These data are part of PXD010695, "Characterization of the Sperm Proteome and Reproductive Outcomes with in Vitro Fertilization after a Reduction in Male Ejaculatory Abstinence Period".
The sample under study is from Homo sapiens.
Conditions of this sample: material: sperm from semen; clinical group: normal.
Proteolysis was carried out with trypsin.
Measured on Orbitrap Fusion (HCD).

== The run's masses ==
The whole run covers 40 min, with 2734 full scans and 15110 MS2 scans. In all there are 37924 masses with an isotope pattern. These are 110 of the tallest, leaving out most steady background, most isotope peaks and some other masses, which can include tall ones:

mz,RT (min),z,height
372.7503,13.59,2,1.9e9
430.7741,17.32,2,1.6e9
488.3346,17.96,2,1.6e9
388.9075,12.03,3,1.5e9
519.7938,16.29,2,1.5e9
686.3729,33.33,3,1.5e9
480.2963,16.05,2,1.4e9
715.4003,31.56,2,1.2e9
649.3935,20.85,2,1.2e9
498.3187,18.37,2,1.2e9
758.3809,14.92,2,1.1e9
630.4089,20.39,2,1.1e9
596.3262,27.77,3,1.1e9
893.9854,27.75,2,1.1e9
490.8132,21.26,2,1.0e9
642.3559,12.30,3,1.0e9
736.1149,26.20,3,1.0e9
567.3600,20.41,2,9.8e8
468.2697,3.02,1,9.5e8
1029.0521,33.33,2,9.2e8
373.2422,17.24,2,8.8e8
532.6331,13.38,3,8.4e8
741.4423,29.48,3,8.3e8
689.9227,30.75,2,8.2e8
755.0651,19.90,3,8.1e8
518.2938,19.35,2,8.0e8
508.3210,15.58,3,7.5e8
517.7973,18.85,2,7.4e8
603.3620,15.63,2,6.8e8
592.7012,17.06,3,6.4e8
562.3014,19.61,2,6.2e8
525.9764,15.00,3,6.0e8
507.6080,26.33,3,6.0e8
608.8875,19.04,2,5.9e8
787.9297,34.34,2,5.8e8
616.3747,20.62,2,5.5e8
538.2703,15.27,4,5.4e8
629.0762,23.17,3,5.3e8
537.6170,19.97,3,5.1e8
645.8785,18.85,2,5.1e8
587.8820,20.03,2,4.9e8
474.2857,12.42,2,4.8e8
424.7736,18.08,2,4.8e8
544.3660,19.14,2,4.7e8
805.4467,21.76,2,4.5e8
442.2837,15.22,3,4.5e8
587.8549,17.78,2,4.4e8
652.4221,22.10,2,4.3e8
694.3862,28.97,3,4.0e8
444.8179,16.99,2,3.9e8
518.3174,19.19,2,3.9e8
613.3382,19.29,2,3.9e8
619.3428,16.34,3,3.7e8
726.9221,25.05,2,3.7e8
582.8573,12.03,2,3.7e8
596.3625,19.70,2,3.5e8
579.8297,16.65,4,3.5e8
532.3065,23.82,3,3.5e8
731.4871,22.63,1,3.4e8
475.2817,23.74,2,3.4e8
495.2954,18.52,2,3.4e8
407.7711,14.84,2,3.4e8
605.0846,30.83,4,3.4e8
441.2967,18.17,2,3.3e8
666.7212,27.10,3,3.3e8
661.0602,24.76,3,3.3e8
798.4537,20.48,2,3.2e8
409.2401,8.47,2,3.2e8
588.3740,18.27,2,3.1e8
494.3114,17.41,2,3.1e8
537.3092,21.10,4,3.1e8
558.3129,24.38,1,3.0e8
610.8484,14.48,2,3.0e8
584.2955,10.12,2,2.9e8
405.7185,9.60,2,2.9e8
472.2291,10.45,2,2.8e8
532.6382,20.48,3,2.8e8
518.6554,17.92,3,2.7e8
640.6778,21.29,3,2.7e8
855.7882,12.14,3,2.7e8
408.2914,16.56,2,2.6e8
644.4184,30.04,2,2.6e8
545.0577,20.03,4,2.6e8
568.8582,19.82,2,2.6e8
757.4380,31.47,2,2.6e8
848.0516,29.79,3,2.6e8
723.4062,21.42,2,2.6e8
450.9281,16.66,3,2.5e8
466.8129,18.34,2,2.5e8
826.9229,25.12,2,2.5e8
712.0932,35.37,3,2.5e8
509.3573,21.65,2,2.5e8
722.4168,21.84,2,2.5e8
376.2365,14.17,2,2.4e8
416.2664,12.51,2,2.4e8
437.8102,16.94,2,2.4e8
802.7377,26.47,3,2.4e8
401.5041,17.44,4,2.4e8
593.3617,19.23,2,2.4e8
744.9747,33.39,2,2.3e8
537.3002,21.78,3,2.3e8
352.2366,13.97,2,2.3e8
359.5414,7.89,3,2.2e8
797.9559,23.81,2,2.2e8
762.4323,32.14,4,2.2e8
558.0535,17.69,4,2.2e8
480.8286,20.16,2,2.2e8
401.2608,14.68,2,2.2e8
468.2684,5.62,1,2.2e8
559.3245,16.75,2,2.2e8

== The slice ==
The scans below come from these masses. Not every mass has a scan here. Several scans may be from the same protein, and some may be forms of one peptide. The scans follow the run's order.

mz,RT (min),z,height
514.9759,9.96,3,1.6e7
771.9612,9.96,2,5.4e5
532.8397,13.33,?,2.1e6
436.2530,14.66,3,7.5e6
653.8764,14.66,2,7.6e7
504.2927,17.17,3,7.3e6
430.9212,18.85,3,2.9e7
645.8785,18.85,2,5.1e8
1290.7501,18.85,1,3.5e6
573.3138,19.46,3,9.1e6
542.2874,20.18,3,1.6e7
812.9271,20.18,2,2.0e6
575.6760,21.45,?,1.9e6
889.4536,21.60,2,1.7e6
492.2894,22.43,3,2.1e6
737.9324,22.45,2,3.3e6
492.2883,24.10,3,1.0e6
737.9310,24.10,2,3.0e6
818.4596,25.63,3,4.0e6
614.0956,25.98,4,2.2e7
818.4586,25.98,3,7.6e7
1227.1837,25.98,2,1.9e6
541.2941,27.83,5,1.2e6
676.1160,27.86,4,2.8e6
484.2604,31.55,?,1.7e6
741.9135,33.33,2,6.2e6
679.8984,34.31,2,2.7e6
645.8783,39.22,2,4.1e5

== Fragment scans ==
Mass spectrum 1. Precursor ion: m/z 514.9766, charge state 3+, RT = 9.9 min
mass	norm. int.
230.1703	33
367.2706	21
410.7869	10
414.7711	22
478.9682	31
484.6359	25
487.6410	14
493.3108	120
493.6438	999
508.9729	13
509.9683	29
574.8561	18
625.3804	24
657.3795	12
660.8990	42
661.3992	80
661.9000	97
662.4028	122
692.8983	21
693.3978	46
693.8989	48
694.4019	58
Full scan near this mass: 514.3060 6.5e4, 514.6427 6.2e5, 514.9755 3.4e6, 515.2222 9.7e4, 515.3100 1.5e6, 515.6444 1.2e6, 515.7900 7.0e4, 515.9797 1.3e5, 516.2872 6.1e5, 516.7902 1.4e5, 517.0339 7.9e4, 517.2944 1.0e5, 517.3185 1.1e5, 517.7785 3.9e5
Proposed peptide: [+229.1629]-TTSGM[+15.9949]SK[+229.1629]K[+229.1629] (highly likely)
Protein: Calcium-binding tyrosine phosphorylation-regulated protein (CABYR, O75952)
Peaks accounted for: 230.1703 is whole tag, 367.2706 is y2^2, 410.7869 is y3^2, 493.6438 is p-CH4SO^3, 508.9729 is p-H2O^3

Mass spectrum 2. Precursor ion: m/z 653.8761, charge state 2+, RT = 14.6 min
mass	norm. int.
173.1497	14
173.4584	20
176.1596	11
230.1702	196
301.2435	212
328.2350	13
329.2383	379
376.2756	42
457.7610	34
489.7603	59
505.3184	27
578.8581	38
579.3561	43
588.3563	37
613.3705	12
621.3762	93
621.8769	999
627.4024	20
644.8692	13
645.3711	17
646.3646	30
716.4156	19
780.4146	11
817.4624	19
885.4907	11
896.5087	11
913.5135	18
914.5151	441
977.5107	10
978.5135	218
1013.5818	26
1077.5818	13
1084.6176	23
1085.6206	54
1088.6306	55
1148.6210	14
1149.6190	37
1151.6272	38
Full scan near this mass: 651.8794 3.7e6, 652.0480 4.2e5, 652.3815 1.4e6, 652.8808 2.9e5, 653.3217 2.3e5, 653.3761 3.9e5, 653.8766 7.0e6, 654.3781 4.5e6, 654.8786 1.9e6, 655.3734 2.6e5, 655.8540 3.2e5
Proposed peptide: [+229.1629]-VPTQM[+15.9949]EK[+229.1629] (almost certain)
Protein: Calcium-binding tyrosine phosphorylation-regulated protein (CABYR, O75952)
Peaks accounted for: 230.1702 is whole tag, 301.2435 is a1, 329.2383 is b1, 376.2756 is y1, 457.7610 is y6-CH4SO^2, 489.7603 is y6^2, 505.3184 is y2, 588.3563 is y3-CH4SO, 621.8769 is p-CH4SO^2, 644.8692 is p-H2O^2, 645.3711 is p-H2O^2 M+1, 716.4156 is y4-CH4SO, 780.4146 is y4, 817.4624 is y5-CH4SO, 914.5151 is y6-CH4SO, 978.5135 is y6

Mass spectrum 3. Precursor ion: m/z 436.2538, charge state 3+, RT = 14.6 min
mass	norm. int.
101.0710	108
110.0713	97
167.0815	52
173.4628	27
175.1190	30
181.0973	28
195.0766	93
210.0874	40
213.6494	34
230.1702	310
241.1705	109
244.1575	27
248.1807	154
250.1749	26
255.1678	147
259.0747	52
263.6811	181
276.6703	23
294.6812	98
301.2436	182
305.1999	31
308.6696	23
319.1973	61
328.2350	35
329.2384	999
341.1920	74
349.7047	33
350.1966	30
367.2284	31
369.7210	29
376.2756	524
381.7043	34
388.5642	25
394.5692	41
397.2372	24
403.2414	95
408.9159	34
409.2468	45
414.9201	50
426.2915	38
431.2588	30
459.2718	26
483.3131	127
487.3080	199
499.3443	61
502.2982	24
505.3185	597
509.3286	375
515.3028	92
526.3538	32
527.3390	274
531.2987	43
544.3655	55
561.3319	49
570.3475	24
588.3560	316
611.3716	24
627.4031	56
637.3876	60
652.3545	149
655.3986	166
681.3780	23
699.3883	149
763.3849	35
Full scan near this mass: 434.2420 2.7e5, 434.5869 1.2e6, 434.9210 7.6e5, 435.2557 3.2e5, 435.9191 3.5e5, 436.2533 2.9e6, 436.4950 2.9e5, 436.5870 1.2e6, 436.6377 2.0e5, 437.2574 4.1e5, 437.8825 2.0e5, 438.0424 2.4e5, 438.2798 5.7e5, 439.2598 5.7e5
Same neutral mass as scan 2, in a different charge state and at about the same time. The peaks in common include scan 2's b1, y1 and y2.
Proposed peptide: [+229.1629]-VPTQM[+15.9949]EK[+229.1629] (almost certain)
Protein: Calcium-binding tyrosine phosphorylation-regulated protein (CABYR, O75952)
Peaks accounted for: 101.0710 is immonium Q, 230.1702 is whole tag, 244.1575 is y2-H2O^2, 301.2436 is a1, 329.2384 is b1, 376.2756 is y1, 381.7043 is y4-H2O^2, 414.9201 is p-CH4SO^3, 426.2915 is b2, 487.3080 is y2-H2O, 499.3443 is a3, 505.3185 is y2, 509.3286 is b3-H2O, 527.3390 is b3, 588.3560 is y3-CH4SO, 627.4031 is a4, 637.3876 is b4-H2O, 652.3545 is y3, 655.3986 is b4, 763.3849 is y4-NH3

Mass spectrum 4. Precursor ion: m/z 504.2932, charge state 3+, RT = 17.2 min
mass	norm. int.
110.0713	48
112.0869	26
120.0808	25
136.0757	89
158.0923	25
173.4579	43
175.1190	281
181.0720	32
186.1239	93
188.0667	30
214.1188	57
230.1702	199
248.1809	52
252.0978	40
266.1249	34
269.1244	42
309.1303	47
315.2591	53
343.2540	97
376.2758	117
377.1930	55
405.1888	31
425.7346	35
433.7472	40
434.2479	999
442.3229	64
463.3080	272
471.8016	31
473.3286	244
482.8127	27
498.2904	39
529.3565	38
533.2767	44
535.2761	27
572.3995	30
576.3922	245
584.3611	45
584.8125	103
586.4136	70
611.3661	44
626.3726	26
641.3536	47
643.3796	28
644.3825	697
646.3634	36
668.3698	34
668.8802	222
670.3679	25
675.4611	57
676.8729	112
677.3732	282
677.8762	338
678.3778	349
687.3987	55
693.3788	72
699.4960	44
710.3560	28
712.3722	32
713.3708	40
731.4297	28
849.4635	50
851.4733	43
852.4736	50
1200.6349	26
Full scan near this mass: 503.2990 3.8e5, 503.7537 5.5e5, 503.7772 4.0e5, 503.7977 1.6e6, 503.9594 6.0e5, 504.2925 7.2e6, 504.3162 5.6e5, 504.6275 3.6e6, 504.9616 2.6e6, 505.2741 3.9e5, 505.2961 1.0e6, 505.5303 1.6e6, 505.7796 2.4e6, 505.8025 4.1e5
Proposed peptide: [+229.1629]-IVSDYGK[+229.1629]DR (almost certain)
Protein: Carboxypeptidase A5 (CPA5, Q8WXQ8)
Peaks accounted for: 112.0869 is immonium R-NH3, 136.0757 is immonium Y, 158.0923 is y1-NH3, 175.1190 is y1, 230.1702 is whole tag, 315.2591 is a1, 343.2540 is b1, 425.7346 is y5-NH3^2, 434.2479 is y5^2, 442.3229 is b2, 498.2904 is p-H2O^3, 529.3565 is b3, 535.2761 is y7^2, 584.8125 is y8^2, 611.3661 is b7^2, 626.3726 is b4-H2O, 644.3825 is b4, 668.8802 is b8^2, 687.3987 is y4-NH3, 693.3788 is int DYGK[+229.1629]

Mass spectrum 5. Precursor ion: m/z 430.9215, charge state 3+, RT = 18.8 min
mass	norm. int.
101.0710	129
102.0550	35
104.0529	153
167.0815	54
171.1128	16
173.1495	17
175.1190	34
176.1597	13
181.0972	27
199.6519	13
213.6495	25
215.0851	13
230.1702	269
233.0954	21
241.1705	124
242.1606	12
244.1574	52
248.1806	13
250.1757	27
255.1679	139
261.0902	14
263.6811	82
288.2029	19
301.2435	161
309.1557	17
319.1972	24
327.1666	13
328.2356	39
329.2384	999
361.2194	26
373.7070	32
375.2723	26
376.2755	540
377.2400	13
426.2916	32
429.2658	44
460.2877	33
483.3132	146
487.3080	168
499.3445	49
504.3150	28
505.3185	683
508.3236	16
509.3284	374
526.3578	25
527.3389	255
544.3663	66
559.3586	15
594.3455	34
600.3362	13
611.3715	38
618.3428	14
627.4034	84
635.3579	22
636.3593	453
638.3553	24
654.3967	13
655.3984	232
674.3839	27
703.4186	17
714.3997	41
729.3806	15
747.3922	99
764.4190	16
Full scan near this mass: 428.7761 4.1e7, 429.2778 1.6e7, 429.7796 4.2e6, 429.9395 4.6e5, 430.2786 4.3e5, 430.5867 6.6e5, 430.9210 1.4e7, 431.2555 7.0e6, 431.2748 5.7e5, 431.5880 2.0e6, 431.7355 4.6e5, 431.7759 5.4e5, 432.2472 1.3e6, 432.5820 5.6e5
Relative to scan 2, the neutral mass is about 15.99 Da lighter. The peaks in common include scan 2's b1, y1 and y2. Moved by the same mass: that scan's y4 to 764.4190.
Proposed peptide: [+229.1629]-VPTQMEK[+229.1629] (almost certain)
Protein: Calcium-binding tyrosine phosphorylation-regulated protein (CABYR, O75952)
Peaks accounted for: 101.0710 is immonium Q, 102.0550 is immonium E, 104.0529 is immonium M, 230.1702 is whole tag, 233.0954 is int ME-CO, 244.1574 is y2-H2O^2, 261.0902 is int ME, 301.2435 is a1, 309.1557 is int PTQ-H2O, 327.1666 is int PTQ, 329.2384 is b1, 373.7070 is y4-H2O^2, 376.2755 is y1, 426.2916 is b2, 487.3080 is y2-H2O, 499.3445 is a3, 505.3185 is y2, 509.3284 is b3-H2O, 527.3389 is b3, 618.3428 is y3-H2O, 627.4034 is a4, 636.3593 is y3, 655.3984 is b4, 747.3922 is y4-NH3, 764.4190 is y4

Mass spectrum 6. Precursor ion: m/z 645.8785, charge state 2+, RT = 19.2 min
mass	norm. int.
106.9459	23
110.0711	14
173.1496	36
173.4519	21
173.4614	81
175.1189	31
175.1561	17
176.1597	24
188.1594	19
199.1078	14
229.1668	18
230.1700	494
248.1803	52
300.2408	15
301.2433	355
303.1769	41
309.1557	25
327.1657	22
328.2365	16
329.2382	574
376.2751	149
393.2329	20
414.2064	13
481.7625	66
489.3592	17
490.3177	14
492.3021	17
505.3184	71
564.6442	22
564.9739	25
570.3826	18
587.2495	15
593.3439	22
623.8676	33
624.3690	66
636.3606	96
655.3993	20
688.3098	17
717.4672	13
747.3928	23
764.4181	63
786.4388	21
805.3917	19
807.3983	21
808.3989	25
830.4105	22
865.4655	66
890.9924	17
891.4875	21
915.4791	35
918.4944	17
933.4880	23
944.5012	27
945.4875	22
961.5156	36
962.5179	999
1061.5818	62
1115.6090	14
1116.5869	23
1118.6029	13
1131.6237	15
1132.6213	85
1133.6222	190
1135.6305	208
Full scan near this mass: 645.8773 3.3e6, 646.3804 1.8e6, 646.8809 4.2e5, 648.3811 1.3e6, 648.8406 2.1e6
Same neutral mass as scan 5, in a different charge state and at about the same time. Shared peaks include that scan's b1, b4, y1, y2, y3 and y4.
Proposed peptide: [+229.1629]-VPTQMEK[+229.1629] (almost certain)
Protein: Calcium-binding tyrosine phosphorylation-regulated protein (CABYR, O75952)
Peaks accounted for: 199.1078 is int PT, 230.1700 is whole tag, 301.2433 is a1, 309.1557 is int PTQ-H2O, 327.1657 is int PTQ, 329.2382 is b1, 376.2751 is y1, 481.7625 is y6^2, 505.3184 is y2, 587.2495 is int PTQME, 636.3606 is y3, 655.3993 is b4, 747.3928 is y4-NH3, 764.4181 is y4, 786.4388 is b5, 865.4655 is y5, 915.4791 is b6, 944.5012 is y6-H2O, 945.4875 is y6-NH3, 962.5179 is y6

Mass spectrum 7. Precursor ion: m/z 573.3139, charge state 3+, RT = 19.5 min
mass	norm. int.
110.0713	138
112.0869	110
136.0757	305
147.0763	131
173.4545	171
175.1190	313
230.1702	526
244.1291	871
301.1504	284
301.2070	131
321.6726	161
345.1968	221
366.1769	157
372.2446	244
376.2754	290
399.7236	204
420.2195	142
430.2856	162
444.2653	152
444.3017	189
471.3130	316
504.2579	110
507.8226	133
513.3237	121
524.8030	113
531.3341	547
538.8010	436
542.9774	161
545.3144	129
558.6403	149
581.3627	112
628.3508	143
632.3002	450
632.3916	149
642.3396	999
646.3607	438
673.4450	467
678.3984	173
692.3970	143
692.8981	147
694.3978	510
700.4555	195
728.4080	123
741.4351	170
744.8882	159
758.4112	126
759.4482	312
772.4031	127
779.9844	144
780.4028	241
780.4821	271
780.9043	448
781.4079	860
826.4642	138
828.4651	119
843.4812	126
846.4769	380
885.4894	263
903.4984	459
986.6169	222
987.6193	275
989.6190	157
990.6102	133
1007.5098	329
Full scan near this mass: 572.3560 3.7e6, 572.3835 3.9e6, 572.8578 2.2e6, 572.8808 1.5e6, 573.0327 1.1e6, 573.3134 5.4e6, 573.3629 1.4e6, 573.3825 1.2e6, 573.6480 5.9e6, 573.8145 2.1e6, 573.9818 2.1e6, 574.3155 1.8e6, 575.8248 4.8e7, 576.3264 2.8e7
Proposed peptide: [+229.1629]-SLTYPERPPLC[+57.0215]R (almost certain)
Protein: Lipase member I (LIPI, Q6XZB0)
Peaks accounted for: 112.0869 is immonium R-NH3, 136.0757 is immonium Y, 175.1190 is y1, 230.1702 is whole tag, 321.6726 is y5^2, 399.7236 is y6^2, 430.2856 is b2, 504.2579 is y8-NH3^2, 513.3237 is b3-H2O, 531.3341 is b3, 538.8010 is b7^2, 642.3396 is y5, 692.3970 is b10^2, 692.8981 is b10^2 M+1, 694.3978 is b4, 772.4031 is b11^2, 781.4079 is y6-NH3, 1007.5098 is y8-NH3

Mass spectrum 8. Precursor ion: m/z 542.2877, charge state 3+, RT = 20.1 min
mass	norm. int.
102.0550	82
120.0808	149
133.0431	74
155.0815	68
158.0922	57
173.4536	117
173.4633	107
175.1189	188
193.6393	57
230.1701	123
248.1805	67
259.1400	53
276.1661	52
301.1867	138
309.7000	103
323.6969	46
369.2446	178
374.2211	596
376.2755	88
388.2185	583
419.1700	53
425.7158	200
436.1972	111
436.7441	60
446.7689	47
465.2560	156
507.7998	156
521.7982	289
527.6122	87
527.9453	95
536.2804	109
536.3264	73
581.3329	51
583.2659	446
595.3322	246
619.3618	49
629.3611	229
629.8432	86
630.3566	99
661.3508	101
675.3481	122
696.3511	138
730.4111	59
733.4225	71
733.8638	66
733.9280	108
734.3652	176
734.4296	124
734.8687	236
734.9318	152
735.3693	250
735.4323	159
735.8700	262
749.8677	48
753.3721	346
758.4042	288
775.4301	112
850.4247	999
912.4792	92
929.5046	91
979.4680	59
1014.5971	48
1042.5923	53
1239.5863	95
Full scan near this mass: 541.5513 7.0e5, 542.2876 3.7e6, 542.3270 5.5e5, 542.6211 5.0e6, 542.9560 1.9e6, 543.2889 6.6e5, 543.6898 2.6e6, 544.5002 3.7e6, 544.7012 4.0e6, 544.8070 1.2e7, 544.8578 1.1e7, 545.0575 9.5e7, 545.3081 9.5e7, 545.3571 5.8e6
Proposed peptide: [+229.1629]-RPYEPGIFC[+57.0215]TR (almost certain)
Protein: GLIPR1-like protein 2 (GLIPR1L2, Q4G1C9)
Peaks accounted for: 102.0550 is immonium E, 120.0808 is immonium F, 133.0431 is immonium C(cam), 155.0815 is int PG, 158.0922 is y1-NH3, 175.1189 is y1, 193.6393 is b1^2, 230.1701 is whole tag, 259.1400 is y2-NH3, 276.1661 is y2, 323.6969 is b3^2, 388.2185 is b4^2, 419.1700 is y3-NH3, 425.7158 is y7^2, 436.1972 is y3, 436.7441 is b5^2, 465.2560 is b6^2, 521.7982 is b7^2, 536.2804 is p-H2O^3, 583.2659 is y4, 595.3322 is b8^2, 629.3611 is b3-NH3, 675.3481 is b9^2, 696.3511 is y5, 753.3721 is y6, 758.4042 is b4-NH3, 775.4301 is b4, 850.4247 is y7, 912.4792 is b6-NH3, 929.5046 is b6, 979.4680 is y8, 1014.5971 is a7, 1042.5923 is b7, 1239.5863 is y10

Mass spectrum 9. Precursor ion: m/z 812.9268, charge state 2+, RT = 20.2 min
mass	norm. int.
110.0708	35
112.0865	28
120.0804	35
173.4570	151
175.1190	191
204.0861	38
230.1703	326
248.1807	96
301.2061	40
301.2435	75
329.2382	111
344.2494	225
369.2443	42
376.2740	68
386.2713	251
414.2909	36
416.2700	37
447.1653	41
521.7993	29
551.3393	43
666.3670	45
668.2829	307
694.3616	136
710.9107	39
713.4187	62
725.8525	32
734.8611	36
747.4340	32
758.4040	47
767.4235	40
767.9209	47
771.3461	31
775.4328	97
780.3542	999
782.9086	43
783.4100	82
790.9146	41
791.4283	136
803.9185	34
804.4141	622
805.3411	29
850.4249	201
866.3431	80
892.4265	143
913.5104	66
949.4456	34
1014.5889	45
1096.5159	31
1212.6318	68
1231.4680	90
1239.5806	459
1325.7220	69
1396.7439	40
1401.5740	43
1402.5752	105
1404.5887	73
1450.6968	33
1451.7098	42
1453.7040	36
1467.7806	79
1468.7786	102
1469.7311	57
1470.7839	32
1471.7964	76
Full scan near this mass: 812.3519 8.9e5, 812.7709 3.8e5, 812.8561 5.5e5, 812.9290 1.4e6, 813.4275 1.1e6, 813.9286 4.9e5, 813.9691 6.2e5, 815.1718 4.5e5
Same neutral mass as scan 8, in a different charge state and at about the same time. Shared peaks include that scan's b4, b7^2, y1, y7 and y10.
Proposed peptide: [+229.1629]-RPYEPGIFC[+57.0215]TR (highly likely)
Protein: GLIPR1-like protein 2 (GLIPR1L2, Q4G1C9)
Peaks accounted for: 112.0865 is immonium R-NH3, 120.0804 is immonium F, 175.1190 is y1, 230.1703 is whole tag, 386.2713 is b1, 521.7993 is b7^2, 747.4340 is a4, 758.4040 is b4-NH3, 775.4328 is b4, 803.9185 is p-H2O^2, 804.4141 is p-NH3^2, 850.4249 is y7, 1239.5806 is y10

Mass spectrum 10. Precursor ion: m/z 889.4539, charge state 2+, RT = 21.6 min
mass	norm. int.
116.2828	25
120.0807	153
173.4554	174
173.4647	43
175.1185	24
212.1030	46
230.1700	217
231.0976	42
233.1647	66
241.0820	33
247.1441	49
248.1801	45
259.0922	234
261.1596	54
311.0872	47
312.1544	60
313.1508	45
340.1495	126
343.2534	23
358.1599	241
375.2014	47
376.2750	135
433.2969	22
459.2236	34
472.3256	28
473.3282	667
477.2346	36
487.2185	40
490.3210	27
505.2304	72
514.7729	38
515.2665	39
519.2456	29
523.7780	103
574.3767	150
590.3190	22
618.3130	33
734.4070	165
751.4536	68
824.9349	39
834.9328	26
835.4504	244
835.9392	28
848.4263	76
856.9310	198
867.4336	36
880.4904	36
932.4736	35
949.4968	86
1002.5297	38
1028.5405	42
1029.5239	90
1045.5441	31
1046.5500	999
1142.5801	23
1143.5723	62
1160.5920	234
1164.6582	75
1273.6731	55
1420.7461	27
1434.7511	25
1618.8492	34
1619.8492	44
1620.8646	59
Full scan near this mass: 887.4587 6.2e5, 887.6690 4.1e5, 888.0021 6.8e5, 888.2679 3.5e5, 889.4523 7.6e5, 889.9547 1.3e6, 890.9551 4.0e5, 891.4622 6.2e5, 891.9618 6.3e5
Proposed peptide: EEVFLNPNTC[+57.0215]TPK[+229.1629] (almost certain)
Protein: Lipase member I (LIPI, Q6XZB0)
Peaks accounted for: 120.0807 is immonium F, 212.1030 is int NP, 230.1700 is whole tag, 231.0976 is a2, 233.1647 is int FL-CO, 241.0820 is b2-H2O, 247.1441 is int VF, 259.0922 is b2, 261.1596 is int FL, 313.1508 is int PNT, 340.1495 is b3-H2O, 358.1599 is b3, 375.2014 is int FLN, 376.2750 is y1, 473.3282 is y2, 477.2346 is a4, 487.2185 is b4-H2O, 505.2304 is b4, 514.7729 is y7-H2O^2, 515.2665 is y7-NH3^2, 523.7780 is y7^2, 574.3767 is y3, 590.3190 is a5, 618.3130 is b5, 734.4070 is y4, 824.9349 is y12^2, 835.4504 is y5, 932.4736 is y6-NH3, 949.4968 is y6, 1028.5405 is y7-H2O, 1029.5239 is y7-NH3, 1046.5500 is y7, 1142.5801 is y8-H2O, 1143.5723 is y8-NH3, 1160.5920 is y8, 1273.6731 is y9, 1420.7461 is y10

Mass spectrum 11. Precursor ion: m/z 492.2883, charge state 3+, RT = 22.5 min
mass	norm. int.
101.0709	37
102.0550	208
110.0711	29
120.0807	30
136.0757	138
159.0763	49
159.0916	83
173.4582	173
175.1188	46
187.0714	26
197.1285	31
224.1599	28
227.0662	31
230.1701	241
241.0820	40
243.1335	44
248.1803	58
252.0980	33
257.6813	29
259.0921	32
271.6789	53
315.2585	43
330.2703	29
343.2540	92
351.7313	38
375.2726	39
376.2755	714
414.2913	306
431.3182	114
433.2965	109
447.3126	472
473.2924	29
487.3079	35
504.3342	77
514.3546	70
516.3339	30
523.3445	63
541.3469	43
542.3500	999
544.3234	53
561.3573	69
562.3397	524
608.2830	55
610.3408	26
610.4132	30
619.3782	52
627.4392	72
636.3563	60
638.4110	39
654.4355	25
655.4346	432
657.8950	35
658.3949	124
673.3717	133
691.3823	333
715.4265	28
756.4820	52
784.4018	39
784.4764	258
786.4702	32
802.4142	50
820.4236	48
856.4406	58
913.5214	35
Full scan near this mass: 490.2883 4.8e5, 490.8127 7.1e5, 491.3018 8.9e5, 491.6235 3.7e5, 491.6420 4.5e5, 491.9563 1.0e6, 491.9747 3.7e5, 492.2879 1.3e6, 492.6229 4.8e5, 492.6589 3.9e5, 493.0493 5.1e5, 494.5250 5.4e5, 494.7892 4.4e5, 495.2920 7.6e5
Proposed peptide: [+229.1629]-LAQLEEN[+0.9840]AK[+229.1629] (almost certain)
Protein: Calcium-binding tyrosine phosphorylation-regulated protein (CABYR, O75952)
Peaks accounted for: 101.0709 is immonium Q, 102.0550 is immonium E, 159.0763 is int N[+0.9840]A-CO, 187.0714 is int N[+0.9840]A, 224.1599 is y2^2, 230.1701 is whole tag, 241.0820 is int EE-H2O, 243.1335 is int LE, 259.0921 is int EE, 315.2585 is a1, 343.2540 is b1, 376.2755 is y1, 414.2913 is b2, 447.3126 is y2, 514.3546 is a3, 542.3500 is b3, 562.3397 is y3, 627.4392 is a4, 638.4110 is b4-NH3, 655.4346 is b4, 673.3717 is y4-H2O, 691.3823 is y4, 756.4820 is a5, 784.4764 is b5, 802.4142 is y5-H2O, 820.4236 is y5, 913.5214 is b6

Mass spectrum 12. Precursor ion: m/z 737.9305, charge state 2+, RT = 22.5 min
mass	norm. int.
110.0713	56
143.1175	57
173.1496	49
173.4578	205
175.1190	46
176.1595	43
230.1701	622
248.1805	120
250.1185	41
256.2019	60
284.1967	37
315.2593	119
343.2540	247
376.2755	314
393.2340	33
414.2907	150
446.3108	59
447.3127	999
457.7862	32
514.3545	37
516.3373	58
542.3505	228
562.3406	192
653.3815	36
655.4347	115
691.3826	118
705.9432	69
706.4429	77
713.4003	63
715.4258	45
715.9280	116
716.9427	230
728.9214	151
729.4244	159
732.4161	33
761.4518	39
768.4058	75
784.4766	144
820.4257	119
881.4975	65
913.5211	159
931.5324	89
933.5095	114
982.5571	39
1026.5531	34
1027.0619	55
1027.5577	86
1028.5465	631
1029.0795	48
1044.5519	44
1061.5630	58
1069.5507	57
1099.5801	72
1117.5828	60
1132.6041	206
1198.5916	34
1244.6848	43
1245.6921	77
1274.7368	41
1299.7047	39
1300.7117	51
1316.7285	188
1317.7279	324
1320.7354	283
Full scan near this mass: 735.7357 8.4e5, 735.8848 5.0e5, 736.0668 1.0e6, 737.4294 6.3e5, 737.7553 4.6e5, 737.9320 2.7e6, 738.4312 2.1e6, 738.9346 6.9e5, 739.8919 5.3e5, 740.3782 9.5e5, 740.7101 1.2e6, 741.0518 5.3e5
Same neutral mass as scan 11, at another charge and at about the same time. The peaks in common include that scan's b4, b5, b6, y1, y2, y3, y4 and y5.
Proposed peptide: [+229.1629]-LAQLEEN[+0.9840]AK[+229.1629] (almost certain)
Protein: Calcium-binding tyrosine phosphorylation-regulated protein (CABYR, O75952)
Peaks accounted for: 230.1701 is whole tag, 315.2593 is a1, 343.2540 is b1, 376.2755 is y1, 414.2907 is b2, 447.3127 is y2, 514.3545 is a3, 542.3505 is b3, 562.3406 is y3, 655.4347 is b4, 691.3826 is y4, 728.9214 is p-H2O^2, 729.4244 is p-H2O^2 M+1, 784.4766 is b5, 820.4257 is y5, 913.5211 is b6, 933.5095 is y6, 1028.5465 is b7, 1061.5630 is y7, 1099.5801 is b8, 1132.6041 is y8

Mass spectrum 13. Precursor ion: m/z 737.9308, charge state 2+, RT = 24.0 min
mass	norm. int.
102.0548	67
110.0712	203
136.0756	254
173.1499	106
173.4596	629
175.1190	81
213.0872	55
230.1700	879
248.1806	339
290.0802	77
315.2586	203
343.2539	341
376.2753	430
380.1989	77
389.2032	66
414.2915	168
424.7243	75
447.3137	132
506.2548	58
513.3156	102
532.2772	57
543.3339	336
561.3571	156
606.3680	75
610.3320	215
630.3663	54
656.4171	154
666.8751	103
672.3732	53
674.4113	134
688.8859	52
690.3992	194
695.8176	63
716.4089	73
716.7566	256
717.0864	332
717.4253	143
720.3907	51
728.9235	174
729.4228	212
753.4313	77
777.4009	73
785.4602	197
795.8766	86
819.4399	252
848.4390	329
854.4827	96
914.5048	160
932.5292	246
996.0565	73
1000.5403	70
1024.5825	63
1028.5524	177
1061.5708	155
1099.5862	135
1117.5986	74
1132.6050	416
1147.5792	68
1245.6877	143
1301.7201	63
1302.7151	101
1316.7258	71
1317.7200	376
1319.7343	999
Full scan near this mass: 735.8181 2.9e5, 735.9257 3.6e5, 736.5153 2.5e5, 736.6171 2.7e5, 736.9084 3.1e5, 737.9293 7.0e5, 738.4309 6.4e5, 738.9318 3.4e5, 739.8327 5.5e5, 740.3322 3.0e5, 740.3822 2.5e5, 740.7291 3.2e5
The same precursor as scan 12, but 2 min later. A modification may sit on another residue here, which would move the fragments between the two sites. The peaks in common include scan 12's b1, b2, b7, b8, y1, y2, y7 and y8.
Proposed peptide: [+229.1629]-LAQ[+0.9840]LEENAK[+229.1629] (almost certain)
Protein: Calcium-binding tyrosine phosphorylation-regulated protein (CABYR, O75952)
Peaks accounted for: 102.0548 is immonium E, 230.1700 is whole tag, 315.2586 is a1, 343.2539 is b1, 376.2753 is y1, 414.2915 is b2, 447.3137 is y2, 543.3339 is b3, 561.3571 is y3, 656.4171 is b4, 690.3992 is y4, 728.9235 is p-H2O^2, 729.4228 is p-NH3^2, 785.4602 is b5, 819.4399 is y5, 914.5048 is b6, 932.5292 is y6, 1028.5524 is b7, 1061.5708 is y7, 1099.5862 is b8, 1132.6050 is y8

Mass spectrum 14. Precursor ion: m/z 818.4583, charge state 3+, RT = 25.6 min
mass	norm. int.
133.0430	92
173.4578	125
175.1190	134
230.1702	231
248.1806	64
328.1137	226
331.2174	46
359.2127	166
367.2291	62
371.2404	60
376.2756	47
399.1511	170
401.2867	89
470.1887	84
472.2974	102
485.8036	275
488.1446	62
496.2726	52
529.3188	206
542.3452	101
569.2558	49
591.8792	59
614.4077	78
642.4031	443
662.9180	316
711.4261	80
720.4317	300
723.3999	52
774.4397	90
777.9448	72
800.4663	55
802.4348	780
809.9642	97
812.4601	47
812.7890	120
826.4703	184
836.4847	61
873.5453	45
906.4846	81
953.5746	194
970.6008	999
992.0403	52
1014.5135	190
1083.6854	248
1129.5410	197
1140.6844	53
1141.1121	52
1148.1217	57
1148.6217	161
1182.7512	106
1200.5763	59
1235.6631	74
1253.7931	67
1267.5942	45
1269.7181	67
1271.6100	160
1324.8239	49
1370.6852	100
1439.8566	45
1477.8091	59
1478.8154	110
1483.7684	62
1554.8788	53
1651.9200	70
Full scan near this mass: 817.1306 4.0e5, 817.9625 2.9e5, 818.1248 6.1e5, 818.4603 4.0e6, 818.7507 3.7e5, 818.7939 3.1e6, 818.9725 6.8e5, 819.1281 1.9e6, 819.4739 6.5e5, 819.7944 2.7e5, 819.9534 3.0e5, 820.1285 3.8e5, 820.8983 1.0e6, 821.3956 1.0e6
Proposed peptide: [+229.1629]-ELGIC[+57.0215]PDDAAVIPIK[+229.1629]NNR (almost certain)
Protein: Prolactin-inducible protein (PIP, P12273)
Peaks accounted for: 133.0430 is immonium C(cam), 175.1190 is y1, 230.1702 is whole tag, 328.1137 is int PDD, 331.2174 is a1, 359.2127 is b1, 399.1511 is int PDDA, 470.1887 is int PDDAA, 472.2974 is b2, 485.8036 is y6^2, 488.1446 is int C[+57.0215]PDD, 529.3188 is b3, 542.3452 is y7^2, 569.2558 is int PDDAAV, 591.8792 is y8^2, 614.4077 is a4, 642.4031 is b4, 662.9180 is y10^2, 711.4261 is y11-H2O^2, 720.4317 is y11^2, 774.4397 is a5, 777.9448 is y12^2, 802.4348 is b5, 812.4601 is p-H2O^3, 812.7890 is p-NH3^3, 826.4703 is y13^2, 873.5453 is y5, 906.4846 is y14^2, 953.5746 is y6-NH3, 970.6008 is y6, 1014.5135 is b7, 1083.6854 is y7, 1129.5410 is b8, 1182.7512 is y8, 1200.5763 is b9, 1253.7931 is y9, 1271.6100 is b10, 1324.8239 is y10, 1370.6852 is b11, 1439.8566 is y11, 1483.7684 is b12, 1554.8788 is y12, 1651.9200 is y13

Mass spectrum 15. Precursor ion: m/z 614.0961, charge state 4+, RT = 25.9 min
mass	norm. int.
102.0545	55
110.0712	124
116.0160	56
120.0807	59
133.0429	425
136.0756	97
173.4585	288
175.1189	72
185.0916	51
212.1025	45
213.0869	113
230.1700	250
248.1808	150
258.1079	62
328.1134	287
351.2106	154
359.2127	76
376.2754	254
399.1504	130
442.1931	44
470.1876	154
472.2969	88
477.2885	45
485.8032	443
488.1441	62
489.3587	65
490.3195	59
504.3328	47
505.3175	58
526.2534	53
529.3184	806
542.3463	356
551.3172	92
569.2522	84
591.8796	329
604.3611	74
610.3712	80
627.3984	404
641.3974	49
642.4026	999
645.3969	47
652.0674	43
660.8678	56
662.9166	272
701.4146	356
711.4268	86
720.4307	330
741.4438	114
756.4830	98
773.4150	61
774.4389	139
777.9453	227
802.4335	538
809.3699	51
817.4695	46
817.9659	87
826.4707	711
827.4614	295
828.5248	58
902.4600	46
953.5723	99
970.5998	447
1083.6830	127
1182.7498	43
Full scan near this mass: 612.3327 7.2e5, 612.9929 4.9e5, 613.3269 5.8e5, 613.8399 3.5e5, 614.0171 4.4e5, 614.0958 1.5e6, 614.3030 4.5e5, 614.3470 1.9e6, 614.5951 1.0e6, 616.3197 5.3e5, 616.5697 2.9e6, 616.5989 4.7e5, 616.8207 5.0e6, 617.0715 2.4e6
Same neutral mass as scan 14, at another charge and at about the same time. Shared peaks include scan 14's y7, y7^2, y8, y8^2, y10^2, y11^2, y12^2 and y13^2.
Proposed peptide: [+229.1629]-ELGIC[+57.0215]PDDAAVIPIK[+229.1629]NNR (almost certain)
Protein: Prolactin-inducible protein (PIP, P12273)
Peaks accounted for: 102.0545 is immonium E, 133.0429 is immonium C(cam), 175.1189 is y1, 185.0916 is int PD-CO, 213.0869 is int PD, 230.1700 is whole tag, 258.1079 is int DAA, 328.1134 is int PDD, 359.2127 is b1, 399.1504 is int PDDA, 470.1876 is int PDDAA, 472.2969 is b2, 477.2885 is y6-NH3^2, 485.8032 is y6^2, 488.1441 is int C[+57.0215]PDD, 529.3184 is b3, 542.3463 is y7^2, 551.3172 is y13^3, 591.8796 is y8^2, 627.3984 is y9^2, 642.4026 is b4, 662.9166 is y10^2, 711.4268 is y11-H2O^2, 720.4307 is y11^2, 774.4389 is a5, 777.9453 is y12^2, 802.4335 is b5, 817.4695 is y13-H2O^2, 817.9659 is y13-H2O^2 M+1, 826.4707 is y13^2, 953.5723 is y6-NH3, 970.5998 is y6, 1083.6830 is y7, 1182.7498 is y8

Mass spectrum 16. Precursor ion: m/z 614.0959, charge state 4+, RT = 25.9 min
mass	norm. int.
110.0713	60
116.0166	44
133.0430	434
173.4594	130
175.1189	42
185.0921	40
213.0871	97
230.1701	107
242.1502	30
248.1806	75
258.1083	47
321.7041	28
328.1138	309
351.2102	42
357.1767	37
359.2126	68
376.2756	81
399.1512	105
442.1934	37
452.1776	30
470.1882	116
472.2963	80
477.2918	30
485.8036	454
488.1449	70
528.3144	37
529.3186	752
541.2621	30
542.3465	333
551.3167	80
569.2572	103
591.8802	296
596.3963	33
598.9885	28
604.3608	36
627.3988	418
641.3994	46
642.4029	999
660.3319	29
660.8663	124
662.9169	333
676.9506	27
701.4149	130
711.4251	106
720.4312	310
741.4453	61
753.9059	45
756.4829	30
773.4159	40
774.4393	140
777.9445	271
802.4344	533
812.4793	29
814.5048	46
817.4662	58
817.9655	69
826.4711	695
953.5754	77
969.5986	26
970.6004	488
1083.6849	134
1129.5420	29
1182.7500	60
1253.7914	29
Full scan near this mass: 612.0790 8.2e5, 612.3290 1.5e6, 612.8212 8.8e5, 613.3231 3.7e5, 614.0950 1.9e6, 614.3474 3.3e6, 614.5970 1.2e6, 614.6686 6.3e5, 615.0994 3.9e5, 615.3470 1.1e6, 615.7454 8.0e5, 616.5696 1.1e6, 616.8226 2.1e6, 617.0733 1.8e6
Same precursor as scan 15 and at about the same time. Recurring here: that scan's y8, y8^2, y9^2, y10^2, y11^2, y12^2, y13^2 and y13^3.
Proposed peptide: [+229.1629]-ELGIC[+57.0215]PDDAAVIPIK[+229.1629]NNR (almost certain)
Protein: Prolactin-inducible protein (PIP, P12273)
Peaks accounted for: 133.0430 is immonium C(cam), 175.1189 is y1, 185.0921 is int PD-CO, 213.0871 is int PD, 230.1701 is whole tag, 242.1502 is int AAV, 258.1083 is int DAA, 328.1138 is int PDD, 357.1767 is int DAAV, 359.2126 is b1, 399.1512 is int PDDA, 470.1882 is int PDDAA, 472.2963 is b2, 477.2918 is y6-NH3^2, 485.8036 is y6^2, 488.1449 is int C[+57.0215]PDD, 529.3186 is b3, 542.3465 is y7^2, 551.3167 is y13^3, 569.2572 is int PDDAAV, 591.8802 is y8^2, 627.3988 is y9^2, 642.4029 is b4, 662.9169 is y10^2, 711.4251 is y11-H2O^2, 720.4312 is y11^2, 774.4393 is a5, 777.9445 is y12^2, 802.4344 is b5, 817.4662 is y13-H2O^2, 817.9655 is y13-NH3^2, 826.4711 is y13^2, 953.5754 is y6-NH3, 970.6004 is y6, 1083.6849 is y7, 1129.5420 is b8, 1182.7500 is y8, 1253.7914 is y9

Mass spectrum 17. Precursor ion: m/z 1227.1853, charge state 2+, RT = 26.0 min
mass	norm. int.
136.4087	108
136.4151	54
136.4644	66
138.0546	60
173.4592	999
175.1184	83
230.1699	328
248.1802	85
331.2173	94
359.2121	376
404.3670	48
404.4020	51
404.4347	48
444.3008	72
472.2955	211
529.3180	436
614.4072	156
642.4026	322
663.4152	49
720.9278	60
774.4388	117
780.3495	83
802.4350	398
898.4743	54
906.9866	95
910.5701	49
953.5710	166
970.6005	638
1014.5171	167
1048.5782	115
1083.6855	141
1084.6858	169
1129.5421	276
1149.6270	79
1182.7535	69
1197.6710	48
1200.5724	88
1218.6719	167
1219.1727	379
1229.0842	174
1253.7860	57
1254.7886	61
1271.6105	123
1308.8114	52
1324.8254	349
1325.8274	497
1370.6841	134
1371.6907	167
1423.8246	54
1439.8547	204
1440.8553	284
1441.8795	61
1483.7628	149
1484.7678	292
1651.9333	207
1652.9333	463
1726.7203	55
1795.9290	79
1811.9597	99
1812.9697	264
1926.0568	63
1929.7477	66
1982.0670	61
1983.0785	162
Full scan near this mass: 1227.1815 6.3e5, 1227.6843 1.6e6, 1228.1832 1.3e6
Same neutral mass as scan 15, at another charge and at about the same time. The peaks in common include scan 15's b2, b3, b4, b5, y1, y6, y7 and y8.
Proposed peptide: [+229.1629]-ELGIC[+57.0215]PDDAAVIPIK[+229.1629]NNR (almost certain)
Protein: Prolactin-inducible protein (PIP, P12273)
Peaks accounted for: 175.1184 is y1, 230.1699 is whole tag, 331.2173 is a1, 359.2121 is b1, 444.3008 is a2, 472.2955 is b2, 529.3180 is b3, 614.4072 is a4, 642.4026 is b4, 774.4388 is a5, 802.4350 is b5, 953.5710 is y6-NH3, 970.6005 is y6, 1014.5171 is b7, 1083.6855 is y7, 1084.6858 is y7 M+1, 1129.5421 is b8, 1182.7535 is y8, 1200.5724 is b9, 1218.6719 is p-NH3^2, 1219.1727 is p-NH3^2 M+1, 1253.7860 is y9, 1254.7886 is y9 M+1, 1271.6105 is b10, 1324.8254 is y10, 1325.8274 is y10 M+1, 1370.6841 is b11, 1371.6907 is b11 M+1, 1439.8547 is y11, 1440.8553 is y11 M+1, 1483.7628 is b12, 1651.9333 is y13, 1811.9597 is y14, 1982.0670 is y16

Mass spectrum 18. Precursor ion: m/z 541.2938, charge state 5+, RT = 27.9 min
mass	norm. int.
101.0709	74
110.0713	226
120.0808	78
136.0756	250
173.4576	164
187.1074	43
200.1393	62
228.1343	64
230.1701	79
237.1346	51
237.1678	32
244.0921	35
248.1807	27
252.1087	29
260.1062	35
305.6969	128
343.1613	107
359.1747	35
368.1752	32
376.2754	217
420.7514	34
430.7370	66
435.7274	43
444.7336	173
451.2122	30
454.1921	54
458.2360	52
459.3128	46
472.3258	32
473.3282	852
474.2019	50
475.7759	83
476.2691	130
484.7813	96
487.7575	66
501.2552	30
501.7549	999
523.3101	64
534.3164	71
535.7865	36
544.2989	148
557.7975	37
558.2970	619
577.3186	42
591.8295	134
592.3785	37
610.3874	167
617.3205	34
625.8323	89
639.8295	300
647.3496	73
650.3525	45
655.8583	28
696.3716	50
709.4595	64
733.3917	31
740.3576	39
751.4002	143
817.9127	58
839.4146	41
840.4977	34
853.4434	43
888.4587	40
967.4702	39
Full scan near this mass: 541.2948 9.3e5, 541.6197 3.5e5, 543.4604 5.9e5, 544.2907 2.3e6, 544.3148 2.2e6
Proposed peptide: [+229.1629]-C[+57.0215]LFTHNIYLQDVQMVHPK[+229.1629] as its M+1 isotope (almost certain)
Protein: GLIPR1-like protein 2 (GLIPR1L2, Q4G1C9)
Peaks accounted for: 101.0709 is immonium Q, 110.0713 is immonium H, 120.0808 is immonium F, 136.0756 is immonium Y, 200.1393 is int NI-CO, 228.1343 is int NI, 230.1701 is whole tag, 237.1346 is int VH, 237.1678 is y2^2, 244.0921 is int QD, 252.1087 is int HN, 260.1062 is int QM, 305.6969 is y3^2, 343.1613 is int QDV, 359.1747 is int VQM, 368.1752 is int MVH, 376.2754 is y1, 420.7514 is y5^2, 435.7274 is b5-H2O^2, 444.7336 is b5^2, 473.3282 is y2, 474.2019 is int DVQM, 476.2691 is y6-NH3^2, 484.7813 is y6^2, 501.7549 is b6^2, 534.3164 is y7^2, 558.2970 is b7^2, 591.8295 is y8^2, 592.3785 is y3-H2O, 610.3874 is y3, 639.8295 is b8^2, 647.3496 is y9-NH3^2, 650.3525 is b3, 655.8583 is y9^2, 696.3716 is b9^2, 709.4595 is y4, 733.3917 is b4-H2O, 751.4002 is b4, 817.9127 is b11^2, 840.4977 is y5, 888.4587 is b5

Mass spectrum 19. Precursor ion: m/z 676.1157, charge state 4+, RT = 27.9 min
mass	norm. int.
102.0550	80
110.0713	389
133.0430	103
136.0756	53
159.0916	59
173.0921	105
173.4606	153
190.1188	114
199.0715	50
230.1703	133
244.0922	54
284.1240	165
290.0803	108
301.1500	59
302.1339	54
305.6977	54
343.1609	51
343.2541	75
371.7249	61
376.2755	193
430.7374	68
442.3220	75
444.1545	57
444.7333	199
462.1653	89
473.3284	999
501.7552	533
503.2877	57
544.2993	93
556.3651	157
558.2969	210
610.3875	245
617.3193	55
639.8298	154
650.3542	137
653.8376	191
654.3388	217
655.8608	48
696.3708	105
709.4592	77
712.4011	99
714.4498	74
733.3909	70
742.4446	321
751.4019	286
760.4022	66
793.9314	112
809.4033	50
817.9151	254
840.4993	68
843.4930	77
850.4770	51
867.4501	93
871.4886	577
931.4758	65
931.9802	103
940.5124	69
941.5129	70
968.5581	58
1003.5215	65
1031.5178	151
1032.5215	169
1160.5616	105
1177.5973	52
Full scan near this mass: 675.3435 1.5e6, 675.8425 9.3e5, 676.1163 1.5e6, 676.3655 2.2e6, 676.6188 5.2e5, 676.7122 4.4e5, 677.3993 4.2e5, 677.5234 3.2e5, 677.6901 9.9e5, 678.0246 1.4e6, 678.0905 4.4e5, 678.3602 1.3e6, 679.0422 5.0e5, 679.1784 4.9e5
Proposed peptide: [+229.1629]-C[+57.0215]LFTHNIYLQDVQMVHPK[+229.1629] (almost certain)
Protein: GLIPR1-like protein 2 (GLIPR1L2, Q4G1C9)
Peaks accounted for: 110.0713 is immonium H, 133.0430 is immonium C(cam), 136.0756 is immonium Y, 230.1703 is whole tag, 244.0922 is int QD, 305.6977 is y3^2, 343.1609 is int QDV, 376.2755 is y1, 444.7333 is b5^2, 473.3284 is y2, 501.7552 is b6^2, 503.2877 is b2, 558.2969 is b7^2, 610.3875 is y3, 639.8298 is b8^2, 650.3542 is b3, 655.8608 is y9^2, 696.3708 is b9^2, 709.4592 is y4, 712.4011 is y10^2, 733.3909 is b4-H2O, 751.4019 is b4, 760.4022 is b10^2, 793.9314 is y11^2, 809.4033 is b11-NH3^2, 817.9151 is b11^2, 840.4993 is y5, 850.4770 is y12^2, 867.4501 is b12^2, 931.4758 is b13^2, 931.9802 is b13^2 M+1, 968.5581 is y6

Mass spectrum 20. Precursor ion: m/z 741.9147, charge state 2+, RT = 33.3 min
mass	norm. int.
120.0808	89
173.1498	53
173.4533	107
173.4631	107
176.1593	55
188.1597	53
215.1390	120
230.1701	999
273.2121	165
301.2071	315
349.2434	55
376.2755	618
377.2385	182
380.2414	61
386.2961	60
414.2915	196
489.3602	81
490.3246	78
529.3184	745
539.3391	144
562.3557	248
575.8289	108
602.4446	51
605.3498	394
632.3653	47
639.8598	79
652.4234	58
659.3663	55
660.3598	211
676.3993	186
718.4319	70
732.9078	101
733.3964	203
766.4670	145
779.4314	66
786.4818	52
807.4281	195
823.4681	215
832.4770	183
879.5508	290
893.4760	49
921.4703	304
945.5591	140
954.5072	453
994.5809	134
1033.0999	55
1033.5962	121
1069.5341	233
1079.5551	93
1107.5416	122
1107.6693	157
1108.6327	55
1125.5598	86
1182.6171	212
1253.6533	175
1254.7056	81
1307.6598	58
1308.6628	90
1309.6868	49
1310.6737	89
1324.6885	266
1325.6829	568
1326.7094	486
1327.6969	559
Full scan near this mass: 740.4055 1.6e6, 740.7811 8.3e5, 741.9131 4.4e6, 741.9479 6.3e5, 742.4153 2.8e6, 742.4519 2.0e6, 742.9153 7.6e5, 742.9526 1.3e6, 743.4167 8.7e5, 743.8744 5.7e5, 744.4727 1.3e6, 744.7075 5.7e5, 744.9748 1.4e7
Proposed peptide: [+229.1629]-ALDMFNWK[+229.1629] (almost certain)
Protein: Intraflagellar transport protein 140 homolog (IFT140, Q96RY7)
Peaks accounted for: 120.0808 is immonium F, 230.1701 is whole tag, 273.2121 is a1, 301.2071 is b1, 376.2755 is y1, 386.2961 is a2, 414.2915 is b2, 529.3184 is b3, 562.3557 is y2, 632.3653 is a4, 659.3663 is y3-NH3, 660.3598 is b4, 676.3993 is y3, 732.9078 is p-H2O^2, 733.3964 is p-NH3^2, 779.4314 is a5, 807.4281 is b5, 823.4681 is y4, 893.4760 is a6, 921.4703 is b6, 954.5072 is y5, 1069.5341 is y6, 1079.5551 is a7, 1107.5416 is b7, 1182.6171 is y7

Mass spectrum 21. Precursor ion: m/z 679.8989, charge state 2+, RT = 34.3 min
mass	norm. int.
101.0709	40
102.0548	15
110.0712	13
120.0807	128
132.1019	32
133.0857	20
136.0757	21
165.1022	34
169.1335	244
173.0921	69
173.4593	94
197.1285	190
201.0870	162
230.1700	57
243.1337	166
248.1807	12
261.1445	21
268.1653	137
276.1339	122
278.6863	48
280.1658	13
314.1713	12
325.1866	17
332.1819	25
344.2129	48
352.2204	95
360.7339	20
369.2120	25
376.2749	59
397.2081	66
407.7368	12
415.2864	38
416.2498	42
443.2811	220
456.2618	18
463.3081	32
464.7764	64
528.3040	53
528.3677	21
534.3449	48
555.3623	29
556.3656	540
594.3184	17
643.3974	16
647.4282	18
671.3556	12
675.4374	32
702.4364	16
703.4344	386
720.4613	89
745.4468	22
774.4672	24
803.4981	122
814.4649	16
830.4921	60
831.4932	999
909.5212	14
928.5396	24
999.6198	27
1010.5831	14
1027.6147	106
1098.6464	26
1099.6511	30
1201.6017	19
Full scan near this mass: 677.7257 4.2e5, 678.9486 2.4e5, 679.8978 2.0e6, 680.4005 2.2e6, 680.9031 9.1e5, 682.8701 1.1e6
Proposed peptide: [+229.1629]-NVIFQPVAEL (almost certain)
Protein: ATP-dependent 6-phosphofructokinase, platelet type (PFKP, Q01813)
Peaks accounted for: 101.0709 is immonium Q, 102.0548 is immonium E, 120.0807 is immonium F, 132.1019 is y1, 169.1335 is int PV-CO, 173.0921 is int AE-CO, 197.1285 is int PV, 201.0870 is int AE, 230.1700 is whole tag, 243.1337 is y2-H2O, 261.1445 is y2, 268.1653 is int PVA, 276.1339 is int FQ, 314.1713 is y3-H2O, 325.1866 is int QPV, 332.1819 is y3, 344.2129 is b1, 397.2081 is int PVAE, 415.2864 is a2, 443.2811 is b2, 528.3040 is y5, 528.3677 is a3, 556.3656 is b3, 675.4374 is a4, 703.4344 is b4, 803.4981 is a5, 814.4649 is b5-NH3, 831.4932 is b5, 928.5396 is b6, 999.6198 is a7, 1010.5831 is b7-NH3, 1027.6147 is b7, 1098.6464 is b8, 1099.6511 is b8 M+1

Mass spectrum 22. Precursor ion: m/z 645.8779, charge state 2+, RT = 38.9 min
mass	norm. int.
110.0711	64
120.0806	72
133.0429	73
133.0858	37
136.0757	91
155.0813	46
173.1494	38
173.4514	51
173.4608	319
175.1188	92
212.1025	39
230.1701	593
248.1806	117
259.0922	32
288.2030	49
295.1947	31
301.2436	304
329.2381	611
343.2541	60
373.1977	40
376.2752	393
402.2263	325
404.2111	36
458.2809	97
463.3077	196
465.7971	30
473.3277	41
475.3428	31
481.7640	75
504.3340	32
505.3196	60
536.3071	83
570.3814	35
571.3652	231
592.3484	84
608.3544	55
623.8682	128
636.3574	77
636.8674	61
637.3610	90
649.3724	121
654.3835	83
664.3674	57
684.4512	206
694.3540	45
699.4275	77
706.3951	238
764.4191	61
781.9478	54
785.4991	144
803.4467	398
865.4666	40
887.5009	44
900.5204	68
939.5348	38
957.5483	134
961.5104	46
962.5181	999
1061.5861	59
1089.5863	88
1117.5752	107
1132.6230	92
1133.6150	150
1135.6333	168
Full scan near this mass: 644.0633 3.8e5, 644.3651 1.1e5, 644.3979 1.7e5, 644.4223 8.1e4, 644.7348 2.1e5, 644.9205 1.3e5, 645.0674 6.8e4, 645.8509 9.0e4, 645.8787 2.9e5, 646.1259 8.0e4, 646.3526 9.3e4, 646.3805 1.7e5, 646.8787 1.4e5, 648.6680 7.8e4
The same precursor as scan 6, but 20 min later. Shared peaks include scan 6's b1, y1, y2, y3, y4, y5, y6 and y6^2.
Proposed peptide: [+229.1629]-VPTQMEK[+229.1629] (almost certain)
Protein: Calcium-binding tyrosine phosphorylation-regulated protein (CABYR, O75952)
Peaks accounted for: 230.1701 is whole tag, 301.2436 is a1, 329.2381 is b1, 376.2752 is y1, 481.7640 is y6^2, 505.3196 is y2, 636.3574 is y3, 636.8674 is p-H2O^2, 637.3610 is p-NH3^2, 764.4191 is y4, 865.4666 is y5, 962.5181 is y6

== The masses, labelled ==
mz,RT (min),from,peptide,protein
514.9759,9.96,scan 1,[+229.1629]-TTSGM[+15.9949]SK[+229.1629]K[+229.1629],CABYR
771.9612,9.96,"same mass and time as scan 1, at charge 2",[+229.1629]-TTSGM[+15.9949]SK[+229.1629]K[+229.1629],CABYR
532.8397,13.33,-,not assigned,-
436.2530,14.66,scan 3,[+229.1629]-VPTQM[+15.9949]EK[+229.1629],CABYR
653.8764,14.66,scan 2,[+229.1629]-VPTQM[+15.9949]EK[+229.1629],CABYR
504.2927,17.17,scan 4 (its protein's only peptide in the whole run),[+229.1629]-IVSDYGK[+229.1629]DR,CPA5 (rests on one peptide)
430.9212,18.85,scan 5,[+229.1629]-VPTQMEK[+229.1629],CABYR
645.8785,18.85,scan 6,[+229.1629]-VPTQMEK[+229.1629],CABYR
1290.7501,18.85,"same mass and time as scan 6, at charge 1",[+229.1629]-VPTQMEK[+229.1629],CABYR
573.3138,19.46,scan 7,[+229.1629]-SLTYPERPPLC[+57.0215]R,LIPI
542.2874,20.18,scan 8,[+229.1629]-RPYEPGIFC[+57.0215]TR,GLIPR1L2
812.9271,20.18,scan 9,[+229.1629]-RPYEPGIFC[+57.0215]TR,GLIPR1L2
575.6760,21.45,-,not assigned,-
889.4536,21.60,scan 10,EEVFLNPNTC[+57.0215]TPK[+229.1629],LIPI
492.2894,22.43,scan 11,[+229.1629]-LAQLEEN[+0.9840]AK[+229.1629],CABYR
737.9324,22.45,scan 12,[+229.1629]-LAQLEEN[+0.9840]AK[+229.1629],CABYR
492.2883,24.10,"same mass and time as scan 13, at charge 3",[+229.1629]-LAQ[+0.9840]LEENAK[+229.1629],CABYR
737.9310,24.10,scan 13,[+229.1629]-LAQ[+0.9840]LEENAK[+229.1629],CABYR
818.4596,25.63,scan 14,[+229.1629]-ELGIC[+57.0215]PDDAAVIPIK[+229.1629]NNR,PIP
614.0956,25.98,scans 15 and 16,[+229.1629]-ELGIC[+57.0215]PDDAAVIPIK[+229.1629]NNR,PIP
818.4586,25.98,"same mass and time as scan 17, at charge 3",[+229.1629]-ELGIC[+57.0215]PDDAAVIPIK[+229.1629]NNR,PIP
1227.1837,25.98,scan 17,[+229.1629]-ELGIC[+57.0215]PDDAAVIPIK[+229.1629]NNR,PIP
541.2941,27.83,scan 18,[+229.1629]-C[+57.0215]LFTHNIYLQDVQMVHPK[+229.1629] as its M+1 isotope,GLIPR1L2
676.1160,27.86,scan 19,[+229.1629]-C[+57.0215]LFTHNIYLQDVQMVHPK[+229.1629],GLIPR1L2
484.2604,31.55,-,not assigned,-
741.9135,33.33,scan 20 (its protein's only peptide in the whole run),[+229.1629]-ALDMFNWK[+229.1629],IFT140 (rests on one peptide)
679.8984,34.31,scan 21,[+229.1629]-NVIFQPVAEL,PFKP
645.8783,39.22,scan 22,[+229.1629]-VPTQMEK[+229.1629],CABYR

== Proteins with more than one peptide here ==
- Scans 1, 2, 3, 5, 6, 11, 12, 13 and 22: 3 peptides of Calcium-binding tyrosine phosphorylation-regulated protein (CABYR, O75952). These scans cover residues 95-101, 351-358 and 365-373 of its 493 residues.
- Scans 7 and 10: 2 peptides of Lipase member I (LIPI, Q6XZB0). These scans cover residues 426-437 and 446-458 of its 460 residues.
- Scans 8, 9, 18 and 19: 2 peptides of GLIPR1-like protein 2 (GLIPR1L2, Q4G1C9). These scans cover residues 95-112 and 201-211 of its 344 residues.